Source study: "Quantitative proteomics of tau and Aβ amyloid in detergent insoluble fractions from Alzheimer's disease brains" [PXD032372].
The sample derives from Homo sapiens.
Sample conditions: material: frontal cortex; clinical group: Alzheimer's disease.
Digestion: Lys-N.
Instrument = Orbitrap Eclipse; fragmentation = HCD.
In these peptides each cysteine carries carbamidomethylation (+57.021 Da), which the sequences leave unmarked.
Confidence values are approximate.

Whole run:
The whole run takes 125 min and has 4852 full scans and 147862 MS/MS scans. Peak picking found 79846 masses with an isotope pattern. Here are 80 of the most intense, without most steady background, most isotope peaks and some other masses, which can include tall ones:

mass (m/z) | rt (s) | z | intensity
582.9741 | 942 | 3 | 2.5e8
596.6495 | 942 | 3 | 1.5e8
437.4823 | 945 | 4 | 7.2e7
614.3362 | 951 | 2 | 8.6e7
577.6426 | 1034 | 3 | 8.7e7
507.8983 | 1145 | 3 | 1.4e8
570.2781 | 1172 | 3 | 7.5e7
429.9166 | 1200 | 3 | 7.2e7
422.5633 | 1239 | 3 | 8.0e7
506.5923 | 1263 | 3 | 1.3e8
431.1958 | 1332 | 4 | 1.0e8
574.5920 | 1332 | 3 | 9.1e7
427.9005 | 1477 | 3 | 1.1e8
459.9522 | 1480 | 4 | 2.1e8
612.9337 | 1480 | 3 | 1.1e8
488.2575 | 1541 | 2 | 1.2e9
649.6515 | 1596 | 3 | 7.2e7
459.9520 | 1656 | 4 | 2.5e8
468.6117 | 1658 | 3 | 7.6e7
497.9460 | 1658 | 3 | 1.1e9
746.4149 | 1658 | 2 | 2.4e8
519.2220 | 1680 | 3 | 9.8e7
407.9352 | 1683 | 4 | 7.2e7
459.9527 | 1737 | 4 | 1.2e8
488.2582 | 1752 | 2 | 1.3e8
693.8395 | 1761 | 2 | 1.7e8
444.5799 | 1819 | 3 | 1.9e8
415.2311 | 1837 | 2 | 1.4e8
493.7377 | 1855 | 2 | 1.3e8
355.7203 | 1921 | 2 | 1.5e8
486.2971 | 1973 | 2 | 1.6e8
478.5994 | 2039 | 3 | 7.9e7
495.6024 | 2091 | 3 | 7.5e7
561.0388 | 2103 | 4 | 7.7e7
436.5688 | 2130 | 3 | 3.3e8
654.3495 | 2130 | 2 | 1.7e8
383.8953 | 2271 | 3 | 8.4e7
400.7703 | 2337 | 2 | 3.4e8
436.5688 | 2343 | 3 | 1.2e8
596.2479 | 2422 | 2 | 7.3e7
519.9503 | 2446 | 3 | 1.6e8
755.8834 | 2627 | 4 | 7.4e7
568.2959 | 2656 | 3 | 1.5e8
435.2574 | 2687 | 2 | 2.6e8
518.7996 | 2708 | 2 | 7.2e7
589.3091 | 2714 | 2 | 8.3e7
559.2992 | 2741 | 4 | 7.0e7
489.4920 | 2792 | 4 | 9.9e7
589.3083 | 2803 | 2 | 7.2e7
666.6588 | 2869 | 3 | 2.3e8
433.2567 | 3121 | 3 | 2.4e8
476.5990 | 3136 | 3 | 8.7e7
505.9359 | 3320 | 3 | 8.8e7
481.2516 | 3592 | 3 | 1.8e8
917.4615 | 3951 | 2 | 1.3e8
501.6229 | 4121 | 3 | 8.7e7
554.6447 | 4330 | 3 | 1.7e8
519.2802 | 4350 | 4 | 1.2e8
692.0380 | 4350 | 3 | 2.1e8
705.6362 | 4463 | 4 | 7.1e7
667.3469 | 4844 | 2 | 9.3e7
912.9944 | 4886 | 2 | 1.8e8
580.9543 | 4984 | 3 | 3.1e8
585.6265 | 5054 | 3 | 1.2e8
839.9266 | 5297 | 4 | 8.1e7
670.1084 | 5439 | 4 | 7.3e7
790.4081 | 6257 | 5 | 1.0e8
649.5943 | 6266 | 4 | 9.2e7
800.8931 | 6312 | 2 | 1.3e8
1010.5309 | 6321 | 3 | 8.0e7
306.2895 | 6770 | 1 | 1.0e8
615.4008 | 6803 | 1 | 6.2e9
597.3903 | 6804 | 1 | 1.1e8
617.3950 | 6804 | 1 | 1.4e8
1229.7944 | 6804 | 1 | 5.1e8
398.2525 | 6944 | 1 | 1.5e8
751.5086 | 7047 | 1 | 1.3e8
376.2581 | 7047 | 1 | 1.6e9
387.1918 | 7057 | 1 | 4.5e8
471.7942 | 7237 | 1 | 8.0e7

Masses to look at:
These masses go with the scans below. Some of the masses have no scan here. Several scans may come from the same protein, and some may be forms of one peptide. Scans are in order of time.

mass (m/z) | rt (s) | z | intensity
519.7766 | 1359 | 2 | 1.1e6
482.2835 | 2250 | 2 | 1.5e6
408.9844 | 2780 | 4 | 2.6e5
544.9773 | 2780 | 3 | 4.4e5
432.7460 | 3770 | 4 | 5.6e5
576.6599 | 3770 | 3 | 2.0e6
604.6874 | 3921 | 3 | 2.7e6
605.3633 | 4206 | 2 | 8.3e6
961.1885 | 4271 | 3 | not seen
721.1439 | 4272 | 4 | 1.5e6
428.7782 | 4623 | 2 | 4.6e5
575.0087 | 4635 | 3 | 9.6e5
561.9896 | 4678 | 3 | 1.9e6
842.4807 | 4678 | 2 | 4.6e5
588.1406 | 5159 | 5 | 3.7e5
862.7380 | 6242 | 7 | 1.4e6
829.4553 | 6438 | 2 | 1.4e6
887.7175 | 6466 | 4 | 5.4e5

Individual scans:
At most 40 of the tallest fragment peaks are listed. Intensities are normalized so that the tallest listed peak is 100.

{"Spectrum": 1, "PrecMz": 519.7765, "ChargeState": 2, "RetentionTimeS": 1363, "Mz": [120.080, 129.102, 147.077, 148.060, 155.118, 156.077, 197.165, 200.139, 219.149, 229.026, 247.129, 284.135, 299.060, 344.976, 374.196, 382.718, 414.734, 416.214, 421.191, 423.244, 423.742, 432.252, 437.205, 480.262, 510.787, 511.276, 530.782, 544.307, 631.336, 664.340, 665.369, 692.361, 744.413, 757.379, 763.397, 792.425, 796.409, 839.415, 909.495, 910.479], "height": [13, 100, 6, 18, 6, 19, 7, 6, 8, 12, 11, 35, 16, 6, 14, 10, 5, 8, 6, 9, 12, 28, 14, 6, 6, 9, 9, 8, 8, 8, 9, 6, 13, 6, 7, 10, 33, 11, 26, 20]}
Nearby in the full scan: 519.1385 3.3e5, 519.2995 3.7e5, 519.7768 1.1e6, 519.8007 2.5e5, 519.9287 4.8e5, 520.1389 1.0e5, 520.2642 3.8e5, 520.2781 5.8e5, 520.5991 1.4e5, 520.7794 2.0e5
Labelled peaks:
148.06: y(1) +E
247.13: y(2) +V
839.42: y(7)
200.14: b(2) +KA
416.21: b(4) +TD
544.31: b(5) +K
792.43: b(7) +TF
120.08: F immonium
Plausible peptides:
  KATDKTFVE	90%
Protein: Myosin-10 (MYH10, P35580)

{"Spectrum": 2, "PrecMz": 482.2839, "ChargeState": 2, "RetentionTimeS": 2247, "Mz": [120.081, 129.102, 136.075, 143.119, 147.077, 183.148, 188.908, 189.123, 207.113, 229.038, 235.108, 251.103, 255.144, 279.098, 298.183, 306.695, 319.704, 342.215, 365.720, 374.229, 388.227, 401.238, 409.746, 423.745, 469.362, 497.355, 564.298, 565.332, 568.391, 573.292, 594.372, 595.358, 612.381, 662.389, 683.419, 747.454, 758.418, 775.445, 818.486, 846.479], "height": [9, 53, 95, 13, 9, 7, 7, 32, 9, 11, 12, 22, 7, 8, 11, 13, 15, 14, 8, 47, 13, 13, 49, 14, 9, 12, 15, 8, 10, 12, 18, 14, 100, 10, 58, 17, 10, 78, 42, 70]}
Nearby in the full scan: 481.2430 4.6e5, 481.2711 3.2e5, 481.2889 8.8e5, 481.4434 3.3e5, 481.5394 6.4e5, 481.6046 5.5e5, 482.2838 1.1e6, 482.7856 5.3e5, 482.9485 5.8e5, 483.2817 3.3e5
Labelled peaks:
189.12: y(2) +AV
497.36: b(4)
612.38: b(5) +D
306.70: b(5)++
775.45: b(6) +Y
388.23: b(6)++
846.48: b(7) +A
423.75: b(7)++
594.37: b(5)-H2O
595.36: b(5)-NH3
298.18: b(5)-NH3++
758.42: b(6)-NH3
469.36: a(4)
747.45: a(6)
818.49: a(7)
207.11: int(YA-CO)
235.11: int(YA)
251.10: int(DY-CO)
279.10: int(DY)
136.08: Y immonium
Plausible peptides:
  KRVIDYAV	95%
Protein: Electron transfer flavoprotein subunit beta (ETFB, P38117)

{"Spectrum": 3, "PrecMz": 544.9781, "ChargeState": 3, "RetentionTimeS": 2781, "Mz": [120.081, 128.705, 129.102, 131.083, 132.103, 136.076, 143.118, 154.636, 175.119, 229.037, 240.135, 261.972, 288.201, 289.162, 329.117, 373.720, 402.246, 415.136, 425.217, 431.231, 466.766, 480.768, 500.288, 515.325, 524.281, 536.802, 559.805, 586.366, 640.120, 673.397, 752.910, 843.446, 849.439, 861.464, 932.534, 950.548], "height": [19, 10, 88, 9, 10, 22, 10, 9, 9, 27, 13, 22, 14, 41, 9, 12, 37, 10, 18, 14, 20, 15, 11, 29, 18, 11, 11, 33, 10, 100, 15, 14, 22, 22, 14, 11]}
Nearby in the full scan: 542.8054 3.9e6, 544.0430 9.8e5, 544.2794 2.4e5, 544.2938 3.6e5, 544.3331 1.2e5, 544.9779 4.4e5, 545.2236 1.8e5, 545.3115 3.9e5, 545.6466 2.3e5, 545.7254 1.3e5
Labelled peaks:
175.12: y(1) +R
289.16: y(3) +GG
402.25: y(4) +I
515.33: y(5) +L
586.37: y(6) +A
673.40: y(7) +S
752.91: y(15)++
861.46: b(8)
431.23: b(8)++
480.77: b(9)++ +V
524.28: b(10)++ +S
559.81: b(11)++ +A
500.29: y(11)-H2O++
843.45: b(8)-H2O
136.08: Y immonium
Plausible peptides:
  KYRPASASVSALIGGR	99%
Protein: Isoform Crk-I of Adapter molecule crk (CRK, P46108-2)

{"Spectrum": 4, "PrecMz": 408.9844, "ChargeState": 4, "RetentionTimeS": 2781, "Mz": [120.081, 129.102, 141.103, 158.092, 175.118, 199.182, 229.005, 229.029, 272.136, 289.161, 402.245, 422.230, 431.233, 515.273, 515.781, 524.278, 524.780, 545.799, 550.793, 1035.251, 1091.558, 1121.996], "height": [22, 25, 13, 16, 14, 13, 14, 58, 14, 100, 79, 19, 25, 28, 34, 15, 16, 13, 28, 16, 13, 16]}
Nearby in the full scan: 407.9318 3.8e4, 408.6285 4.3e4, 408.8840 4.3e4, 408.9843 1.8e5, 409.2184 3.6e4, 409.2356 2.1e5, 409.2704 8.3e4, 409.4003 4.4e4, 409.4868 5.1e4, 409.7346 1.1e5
Same neutral mass as scan 3, in a different charge state and at about the same time. Recurring here: that scan's b(8)++, b(10)++, y(1), y(3) and y(4).
Labelled peaks:
175.12: y(1) +R
289.16: y(3) +GG
402.25: y(4) +I
431.23: b(8)++
524.28: b(10)++ +VS
158.09: y(1)-NH3
272.14: y(3)-NH3
422.23: b(8)-H2O++
515.27: b(10)-H2O++
550.79: b(11)-H2O++
524.78: b(10)++ iso1
Plausible peptides:
  KYRPASASVSALIGGR	90%
Protein: Isoform Crk-I of Adapter molecule crk (CRK, P46108-2)

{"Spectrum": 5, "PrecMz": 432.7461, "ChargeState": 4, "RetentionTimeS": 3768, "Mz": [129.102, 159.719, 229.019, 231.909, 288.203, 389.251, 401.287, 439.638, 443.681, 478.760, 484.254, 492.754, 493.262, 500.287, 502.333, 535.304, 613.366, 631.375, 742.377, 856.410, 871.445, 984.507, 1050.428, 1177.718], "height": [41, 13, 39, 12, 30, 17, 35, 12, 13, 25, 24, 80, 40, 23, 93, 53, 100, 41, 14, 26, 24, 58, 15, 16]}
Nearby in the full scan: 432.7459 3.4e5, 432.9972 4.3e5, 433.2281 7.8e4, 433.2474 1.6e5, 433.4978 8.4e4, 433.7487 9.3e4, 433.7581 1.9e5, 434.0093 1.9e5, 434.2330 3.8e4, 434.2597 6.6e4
Labelled peaks:
288.20: y(2) +RL
401.29: y(3) +L
502.33: y(4) +T
631.38: y(5) +E
984.51: b(9)
492.75: b(9)++
613.37: y(5)-H2O
Plausible peptides:
  KVEREIDGGLETLRL	90%
Protein: Electron transfer flavoprotein subunit beta (ETFB, P38117)

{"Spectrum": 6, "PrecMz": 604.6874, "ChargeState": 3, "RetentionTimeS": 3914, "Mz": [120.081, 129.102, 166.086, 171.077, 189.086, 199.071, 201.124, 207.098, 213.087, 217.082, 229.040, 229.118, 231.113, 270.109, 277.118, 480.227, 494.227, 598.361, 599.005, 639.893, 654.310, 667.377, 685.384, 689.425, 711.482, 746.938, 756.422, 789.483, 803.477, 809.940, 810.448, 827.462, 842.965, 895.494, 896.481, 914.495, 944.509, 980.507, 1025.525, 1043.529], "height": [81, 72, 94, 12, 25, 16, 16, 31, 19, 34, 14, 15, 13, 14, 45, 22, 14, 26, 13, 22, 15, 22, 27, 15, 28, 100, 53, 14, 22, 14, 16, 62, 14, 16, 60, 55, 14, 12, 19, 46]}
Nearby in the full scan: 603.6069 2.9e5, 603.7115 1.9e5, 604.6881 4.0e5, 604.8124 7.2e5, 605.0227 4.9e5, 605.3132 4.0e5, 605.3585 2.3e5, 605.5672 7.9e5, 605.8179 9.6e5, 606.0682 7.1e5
Labelled peaks:
207.10: y(2) +TS
129.10: b(2)++ +KK
711.48: b(6)
639.89: b(12)++
689.43: b(13)++ +V
746.94: b(14)++ +D
803.48: b(15)++ +L
189.09: y(2)-H2O
599.01: precursor-NH3+++
270.11: int(PGD)
Plausible peptides:
  KKIEVIKPGDLGVDLTS	90%
Protein: Electron transfer flavoprotein subunit beta (ETFB, P38117)
Probably co-isolated: KGLGEISAASEF (2+), giving y(1) 166.09, b(7) 685.38, b(8) 756.42, b(9) 827.46, b(10) 914.50, b(11) 1043.53

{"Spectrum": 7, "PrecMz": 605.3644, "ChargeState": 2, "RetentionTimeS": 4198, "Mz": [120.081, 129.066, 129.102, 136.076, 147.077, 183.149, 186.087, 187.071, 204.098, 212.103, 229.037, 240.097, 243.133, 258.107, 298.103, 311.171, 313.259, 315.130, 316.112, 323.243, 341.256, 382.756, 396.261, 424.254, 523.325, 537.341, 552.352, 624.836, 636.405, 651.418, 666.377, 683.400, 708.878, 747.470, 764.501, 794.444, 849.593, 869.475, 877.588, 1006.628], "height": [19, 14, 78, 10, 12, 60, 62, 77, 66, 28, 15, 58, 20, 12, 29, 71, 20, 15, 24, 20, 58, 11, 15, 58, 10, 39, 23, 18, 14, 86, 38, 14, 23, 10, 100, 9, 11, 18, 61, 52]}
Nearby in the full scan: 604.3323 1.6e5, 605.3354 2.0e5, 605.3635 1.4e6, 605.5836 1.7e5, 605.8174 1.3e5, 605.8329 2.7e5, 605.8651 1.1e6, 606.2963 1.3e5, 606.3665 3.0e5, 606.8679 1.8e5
Labelled peaks:
204.10: y(2) +QG
869.48: y(8)
341.26: b(3) +KIV
552.35: b(5) +PN
651.42: b(6) +V
764.50: b(7) +L
382.76: b(7)++
877.59: b(8) +L
1006.63: b(9) +E
186.09: y(2)-H2O
187.07: y(2)-NH3
315.13: y(3)-H2O
316.11: y(3)-NH3
323.24: b(3)-H2O
747.47: b(7)-NH3
313.26: a(3)
849.59: a(8)
212.10: int(PN)
240.10: int(EQ-H2O)
243.13: int(LE)
258.11: int(EQ)
311.17: int(VPN)
424.25: int(IVPN)
537.34: int(PNVLL)
Plausible peptides:
  KIVPNVLLEQG	99%
Protein: Citrate synthase, mitochondrial (CS, O75390)

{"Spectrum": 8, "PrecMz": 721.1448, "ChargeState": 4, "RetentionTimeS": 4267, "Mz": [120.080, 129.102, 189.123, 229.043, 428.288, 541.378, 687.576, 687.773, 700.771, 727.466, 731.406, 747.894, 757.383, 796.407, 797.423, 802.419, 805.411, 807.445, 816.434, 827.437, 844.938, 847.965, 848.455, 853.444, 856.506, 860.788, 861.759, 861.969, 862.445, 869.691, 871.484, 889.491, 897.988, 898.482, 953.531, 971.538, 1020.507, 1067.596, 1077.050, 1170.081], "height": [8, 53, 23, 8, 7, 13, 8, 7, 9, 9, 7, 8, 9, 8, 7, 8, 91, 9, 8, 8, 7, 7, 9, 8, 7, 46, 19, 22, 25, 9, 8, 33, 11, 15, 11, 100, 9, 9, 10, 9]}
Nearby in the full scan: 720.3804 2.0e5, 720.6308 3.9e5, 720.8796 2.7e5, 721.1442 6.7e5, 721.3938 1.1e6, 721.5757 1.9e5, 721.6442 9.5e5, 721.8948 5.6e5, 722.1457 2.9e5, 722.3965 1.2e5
Labelled peaks:
189.12: y(2) +VA
428.29: b(4)
541.38: b(5) +I
727.47: b(7) +SV
856.51: b(8) +E
971.54: b(9) +D
889.49: b(17)++
953.53: b(18)++ +K
1067.60: b(20)++ +VE
860.79: b(24)+++
898.48: b(25)+++ +L
Plausible peptides:
  KLSVISVEDPPQRTAGVKVETTEDLVA	90%
Protein: Electron transfer flavoprotein subunit beta (ETFB, P38117)

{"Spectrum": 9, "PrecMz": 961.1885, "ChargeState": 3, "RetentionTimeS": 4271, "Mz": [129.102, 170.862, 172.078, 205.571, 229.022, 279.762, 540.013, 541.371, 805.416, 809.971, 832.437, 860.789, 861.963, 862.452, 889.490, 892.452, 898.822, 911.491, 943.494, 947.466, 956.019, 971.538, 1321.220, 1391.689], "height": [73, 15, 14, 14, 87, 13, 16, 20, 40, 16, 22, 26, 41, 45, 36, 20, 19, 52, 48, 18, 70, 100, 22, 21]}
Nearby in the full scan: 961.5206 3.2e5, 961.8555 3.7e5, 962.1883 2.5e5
The same neutral mass as scan 8, in a different charge state and at about the same time. Shared peaks include scan 8's b(5), b(9) and b(17)++.
Labelled peaks:
956.02: y(18)++
541.37: b(5)
971.54: b(9)
889.49: b(17)++
Plausible peptides:
  KLSVISVEDPPQRTAGVKVETTEDLVA	60%
  other	40%
Protein: Electron transfer flavoprotein subunit beta (ETFB, P38117), if the peptide is right

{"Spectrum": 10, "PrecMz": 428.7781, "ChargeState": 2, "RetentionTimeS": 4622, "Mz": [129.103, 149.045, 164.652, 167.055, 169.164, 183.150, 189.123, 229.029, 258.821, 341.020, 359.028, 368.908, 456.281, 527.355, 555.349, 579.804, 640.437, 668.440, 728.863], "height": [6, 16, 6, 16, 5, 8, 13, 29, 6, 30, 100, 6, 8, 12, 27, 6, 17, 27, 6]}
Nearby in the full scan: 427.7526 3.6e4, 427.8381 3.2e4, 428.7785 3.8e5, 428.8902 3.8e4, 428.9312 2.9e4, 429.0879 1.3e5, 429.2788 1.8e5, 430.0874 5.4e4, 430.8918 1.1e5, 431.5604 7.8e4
Labelled peaks:
189.12: y(2) +LG
456.28: b(4)
555.35: b(5) +V
668.44: b(6) +L
527.36: a(5)
640.44: a(6)
Plausible peptides:
  KVDLVLLG	90%
Protein: Electron transfer flavoprotein subunit beta (ETFB, P38117)

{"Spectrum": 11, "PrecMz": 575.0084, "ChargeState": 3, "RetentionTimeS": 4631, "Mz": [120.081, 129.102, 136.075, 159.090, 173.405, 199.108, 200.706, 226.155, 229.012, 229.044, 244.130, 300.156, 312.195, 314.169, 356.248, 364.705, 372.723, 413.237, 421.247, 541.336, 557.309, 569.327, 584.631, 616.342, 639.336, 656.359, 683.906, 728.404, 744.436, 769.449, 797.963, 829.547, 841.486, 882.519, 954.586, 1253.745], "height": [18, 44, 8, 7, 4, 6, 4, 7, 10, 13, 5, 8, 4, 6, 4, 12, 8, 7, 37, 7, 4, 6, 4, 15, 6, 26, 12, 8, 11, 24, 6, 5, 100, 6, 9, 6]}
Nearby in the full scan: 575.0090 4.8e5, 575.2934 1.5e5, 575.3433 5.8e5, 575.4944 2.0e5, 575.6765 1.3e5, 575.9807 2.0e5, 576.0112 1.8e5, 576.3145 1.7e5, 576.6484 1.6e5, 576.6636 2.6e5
Labelled peaks:
616.34: y(5)
744.44: y(6) +K
372.72: y(6)++
841.49: y(7) +P
421.25: y(7)++
954.59: y(8) +I
683.91: y(12)++
797.96: y(14)++ +DI
244.13: b(2) +KD
541.34: b(5) +ILA
656.36: b(6) +D
769.45: b(7) +L
882.52: b(8) +I
639.34: b(6)-NH3
569.33: precursor-NH3+++
226.16: int(PK)
300.16: int(LAD)
413.24: int(DILA)
Plausible peptides:
  KDILADLIPKEQARI	99%
Protein: Citrate synthase, mitochondrial (CS, O75390)

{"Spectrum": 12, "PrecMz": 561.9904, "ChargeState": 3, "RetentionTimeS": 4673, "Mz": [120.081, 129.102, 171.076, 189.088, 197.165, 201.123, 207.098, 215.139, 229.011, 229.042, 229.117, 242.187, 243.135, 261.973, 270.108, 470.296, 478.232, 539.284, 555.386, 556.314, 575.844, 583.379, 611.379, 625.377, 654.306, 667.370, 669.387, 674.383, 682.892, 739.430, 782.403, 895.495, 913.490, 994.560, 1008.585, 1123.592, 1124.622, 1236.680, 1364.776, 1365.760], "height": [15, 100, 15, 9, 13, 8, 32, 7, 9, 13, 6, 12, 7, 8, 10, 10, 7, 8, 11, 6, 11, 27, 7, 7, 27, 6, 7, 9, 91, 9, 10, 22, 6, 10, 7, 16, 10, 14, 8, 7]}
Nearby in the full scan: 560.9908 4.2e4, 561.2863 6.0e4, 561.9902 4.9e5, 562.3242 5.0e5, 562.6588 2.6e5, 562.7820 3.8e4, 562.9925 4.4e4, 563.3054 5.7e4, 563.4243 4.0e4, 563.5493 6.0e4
Relative to scan 6, the neutral mass is about 128.09 Da lighter. Recurring here: that scan's y(2). Moved by the same mass, divided by the ion's charge: that scan's b(6) to 583.38 (b(5) here), b(12)++ to 575.84 (b(11)++ here), b(13)++ to 625.38 (b(12)++ here), b(14)++ to 682.89 (b(13)++ here), b(15)++ to 739.43 (b(14)++ here).
Labelled peaks:
207.10: y(2) +TS
242.19: b(2) +KI
470.30: b(4) +EV
583.38: b(5) +I
575.84: b(11)++
625.38: b(12)++ +V
1364.78: b(13) +D
682.89: b(13)++
739.43: b(14)++ +L
189.09: y(2)-H2O
674.38: b(13)-NH3++
555.39: a(5)
556.31: precursor-NH3+++
270.11: int(PGD)
539.28: int(PGDLGV)
Plausible peptides:
  KIEVIKPGDLGVDLTS	90%
Protein: Electron transfer flavoprotein subunit beta (ETFB, P38117)

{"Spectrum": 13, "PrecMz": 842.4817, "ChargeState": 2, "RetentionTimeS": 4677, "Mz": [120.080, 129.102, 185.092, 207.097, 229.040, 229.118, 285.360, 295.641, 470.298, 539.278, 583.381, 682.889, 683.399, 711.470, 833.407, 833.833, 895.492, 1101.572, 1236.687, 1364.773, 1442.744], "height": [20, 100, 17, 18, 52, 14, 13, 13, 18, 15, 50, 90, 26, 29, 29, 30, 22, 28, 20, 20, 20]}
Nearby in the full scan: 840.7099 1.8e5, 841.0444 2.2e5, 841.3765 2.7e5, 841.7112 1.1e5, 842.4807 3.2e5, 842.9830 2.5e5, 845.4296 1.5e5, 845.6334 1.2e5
Same neutral mass as scan 12, in a different charge state and at about the same time. Shared peaks include scan 12's b(4), b(5), b(13), b(13)++ and y(2).
Labelled peaks:
207.10: y(2) +TS
1101.57: y(11)
470.30: b(4)
583.38: b(5) +I
711.47: b(6) +K
1364.77: b(13)
682.89: b(13)++
539.28: int(PGDLGV)
Plausible peptides:
  KIEVIKPGDLGVDLTS	90%
Protein: Electron transfer flavoprotein subunit beta (ETFB, P38117)

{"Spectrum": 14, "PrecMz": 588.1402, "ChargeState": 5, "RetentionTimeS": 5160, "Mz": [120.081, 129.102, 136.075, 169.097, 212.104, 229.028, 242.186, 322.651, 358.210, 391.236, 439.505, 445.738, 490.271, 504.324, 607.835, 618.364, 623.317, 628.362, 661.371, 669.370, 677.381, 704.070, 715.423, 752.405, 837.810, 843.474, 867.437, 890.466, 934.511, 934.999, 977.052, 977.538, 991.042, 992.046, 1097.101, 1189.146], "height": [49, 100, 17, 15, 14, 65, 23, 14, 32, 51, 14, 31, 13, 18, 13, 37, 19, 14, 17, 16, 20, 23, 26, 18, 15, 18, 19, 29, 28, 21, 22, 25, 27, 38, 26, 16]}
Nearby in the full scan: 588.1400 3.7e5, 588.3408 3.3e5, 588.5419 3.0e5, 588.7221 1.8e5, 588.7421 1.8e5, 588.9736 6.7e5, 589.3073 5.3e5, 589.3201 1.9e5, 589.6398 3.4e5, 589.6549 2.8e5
Labelled peaks:
391.24: y(3) +MK(me3)A
504.32: y(4) +I
618.36: y(5) +N
715.42: y(6) +P
358.21: y(6)++
242.19: b(2) +KL
136.08: Y immonium
Plausible peptides:
  KLPAVVTADLRLNEPRYATLPNIMK(me3)A	40%
  other	60%
Protein: Electron transfer flavoprotein subunit beta (ETFB, P38117), if the peptide is right

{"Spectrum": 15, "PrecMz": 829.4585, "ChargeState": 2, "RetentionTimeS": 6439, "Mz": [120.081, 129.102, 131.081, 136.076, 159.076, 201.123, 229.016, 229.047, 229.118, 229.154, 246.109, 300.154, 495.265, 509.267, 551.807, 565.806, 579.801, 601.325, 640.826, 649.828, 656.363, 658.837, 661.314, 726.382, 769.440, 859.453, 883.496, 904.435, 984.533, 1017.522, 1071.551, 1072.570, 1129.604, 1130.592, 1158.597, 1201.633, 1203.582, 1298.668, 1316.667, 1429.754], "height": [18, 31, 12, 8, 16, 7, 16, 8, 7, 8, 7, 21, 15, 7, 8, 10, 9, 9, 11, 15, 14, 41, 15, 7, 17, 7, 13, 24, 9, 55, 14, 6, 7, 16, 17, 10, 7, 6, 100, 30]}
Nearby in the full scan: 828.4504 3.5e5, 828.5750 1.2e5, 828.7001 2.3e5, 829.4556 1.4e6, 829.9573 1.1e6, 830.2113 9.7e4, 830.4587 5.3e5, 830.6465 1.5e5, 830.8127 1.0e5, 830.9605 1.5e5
Labelled peaks:
229.15: y(2) +IP
159.08: b(2) +SA
246.11: b(3) +S
661.31: b(7)
904.44: b(9) +KD
1017.52: b(10) +I
509.27: b(10)++
565.81: b(11)++ +L
1201.63: b(12) +A
601.33: b(12)++
1316.67: b(13) +D
658.84: b(13)++
1429.75: b(14) +L
1298.67: b(13)-H2O
649.83: b(13)-H2O++
131.08: a(2)
201.12: int(DI-CO)
229.12: int(DI)
300.15: int(LAD)
Plausible peptides:
  SASSTNLKDILADLIP	90%
Protein: Citrate synthase, mitochondrial (CS, O75390)

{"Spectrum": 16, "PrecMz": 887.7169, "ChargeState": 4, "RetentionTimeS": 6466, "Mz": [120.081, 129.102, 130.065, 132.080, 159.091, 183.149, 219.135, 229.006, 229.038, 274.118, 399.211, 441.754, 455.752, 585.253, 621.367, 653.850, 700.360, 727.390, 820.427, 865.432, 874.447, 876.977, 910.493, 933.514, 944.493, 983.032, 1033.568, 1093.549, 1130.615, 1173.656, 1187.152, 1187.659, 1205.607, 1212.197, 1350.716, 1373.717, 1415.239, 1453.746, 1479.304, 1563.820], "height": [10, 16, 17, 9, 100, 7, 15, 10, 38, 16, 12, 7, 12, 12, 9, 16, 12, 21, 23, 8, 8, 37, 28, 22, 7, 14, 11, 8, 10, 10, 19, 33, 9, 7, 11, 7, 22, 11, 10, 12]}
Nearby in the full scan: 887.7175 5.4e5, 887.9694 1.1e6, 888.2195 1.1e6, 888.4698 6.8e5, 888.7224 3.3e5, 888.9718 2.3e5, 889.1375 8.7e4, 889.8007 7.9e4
Labelled peaks:
219.14: y(2) +LS
700.36: b(7)
399.21: b(8)++ +P
910.49: b(9) +L
455.75: b(9)++
653.85: b(13)++
1453.75: b(14) +F
727.39: b(14)++
820.43: b(15)++ +W
876.98: b(16)++ +L
933.51: b(17)++ +L
983.03: b(18)++ +V
1033.57: b(19)++ +T
1130.62: b(21)++ +GH
1187.15: b(22)++ +I
1350.72: b(25)++ +PTE
1415.24: b(26)++ +E
1563.82: b(29)-NH3++
274.12: int(SW)
585.25: int(PTEEQ)
120.08: F immonium
159.09: W immonium
1187.66: b(22)++ iso1
Plausible peptides:
  KAKGGEEPLPEGLFWLLVTGHIPTEEQVSWLS	90%
Protein: Citrate synthase, mitochondrial (CS, O75390)

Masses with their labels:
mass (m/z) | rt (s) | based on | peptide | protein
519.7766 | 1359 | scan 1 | KATDKTFVE | MYH10
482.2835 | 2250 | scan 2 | KRVIDYAV | ETFB
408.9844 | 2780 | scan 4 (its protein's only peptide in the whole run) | KYRPASASVSALIGGR | CRK (rests on one peptide)
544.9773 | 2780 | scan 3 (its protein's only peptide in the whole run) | KYRPASASVSALIGGR | CRK (rests on one peptide)
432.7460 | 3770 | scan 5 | KVEREIDGGLETLRL | ETFB
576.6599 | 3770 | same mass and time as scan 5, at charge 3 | KVEREIDGGLETLRL | ETFB
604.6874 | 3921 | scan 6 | KKIEVIKPGDLGVDLTS | ETFB
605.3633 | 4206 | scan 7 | KIVPNVLLEQG | CS
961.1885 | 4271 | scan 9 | KLSVISVEDPPQRTAGVKVETTEDLVA (uncertain) | ETFB, if the peptide is right
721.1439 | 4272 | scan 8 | KLSVISVEDPPQRTAGVKVETTEDLVA | ETFB
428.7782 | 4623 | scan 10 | KVDLVLLG | ETFB
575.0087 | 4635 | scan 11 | KDILADLIPKEQARI | CS
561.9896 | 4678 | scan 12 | KIEVIKPGDLGVDLTS | ETFB
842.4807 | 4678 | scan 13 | KIEVIKPGDLGVDLTS | ETFB
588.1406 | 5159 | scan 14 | KLPAVVTADLRLNEPRYATLPNIMK(me3)A (only a guess) | ETFB, if the peptide is right
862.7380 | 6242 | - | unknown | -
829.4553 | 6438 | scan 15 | SASSTNLKDILADLIP | CS
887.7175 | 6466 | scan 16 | KAKGGEEPLPEGLFWLLVTGHIPTEEQVSWLS | CS

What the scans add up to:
- Scans 2, 5, 6, 8, 10, 12 and 13: 6 peptides of Electron transfer flavoprotein subunit beta (ETFB, P38117). These scans cover residues 11-18, 116-123, 161-175 and 204-247 of its 255 residues. Scans 9 and 14 may belong here too.
- Scans 7, 11, 15 and 16: 4 peptides of Citrate synthase, mitochondrial (CS, O75390). These scans cover residues 27-48, 107-138 and 382-392 of its 466 residues.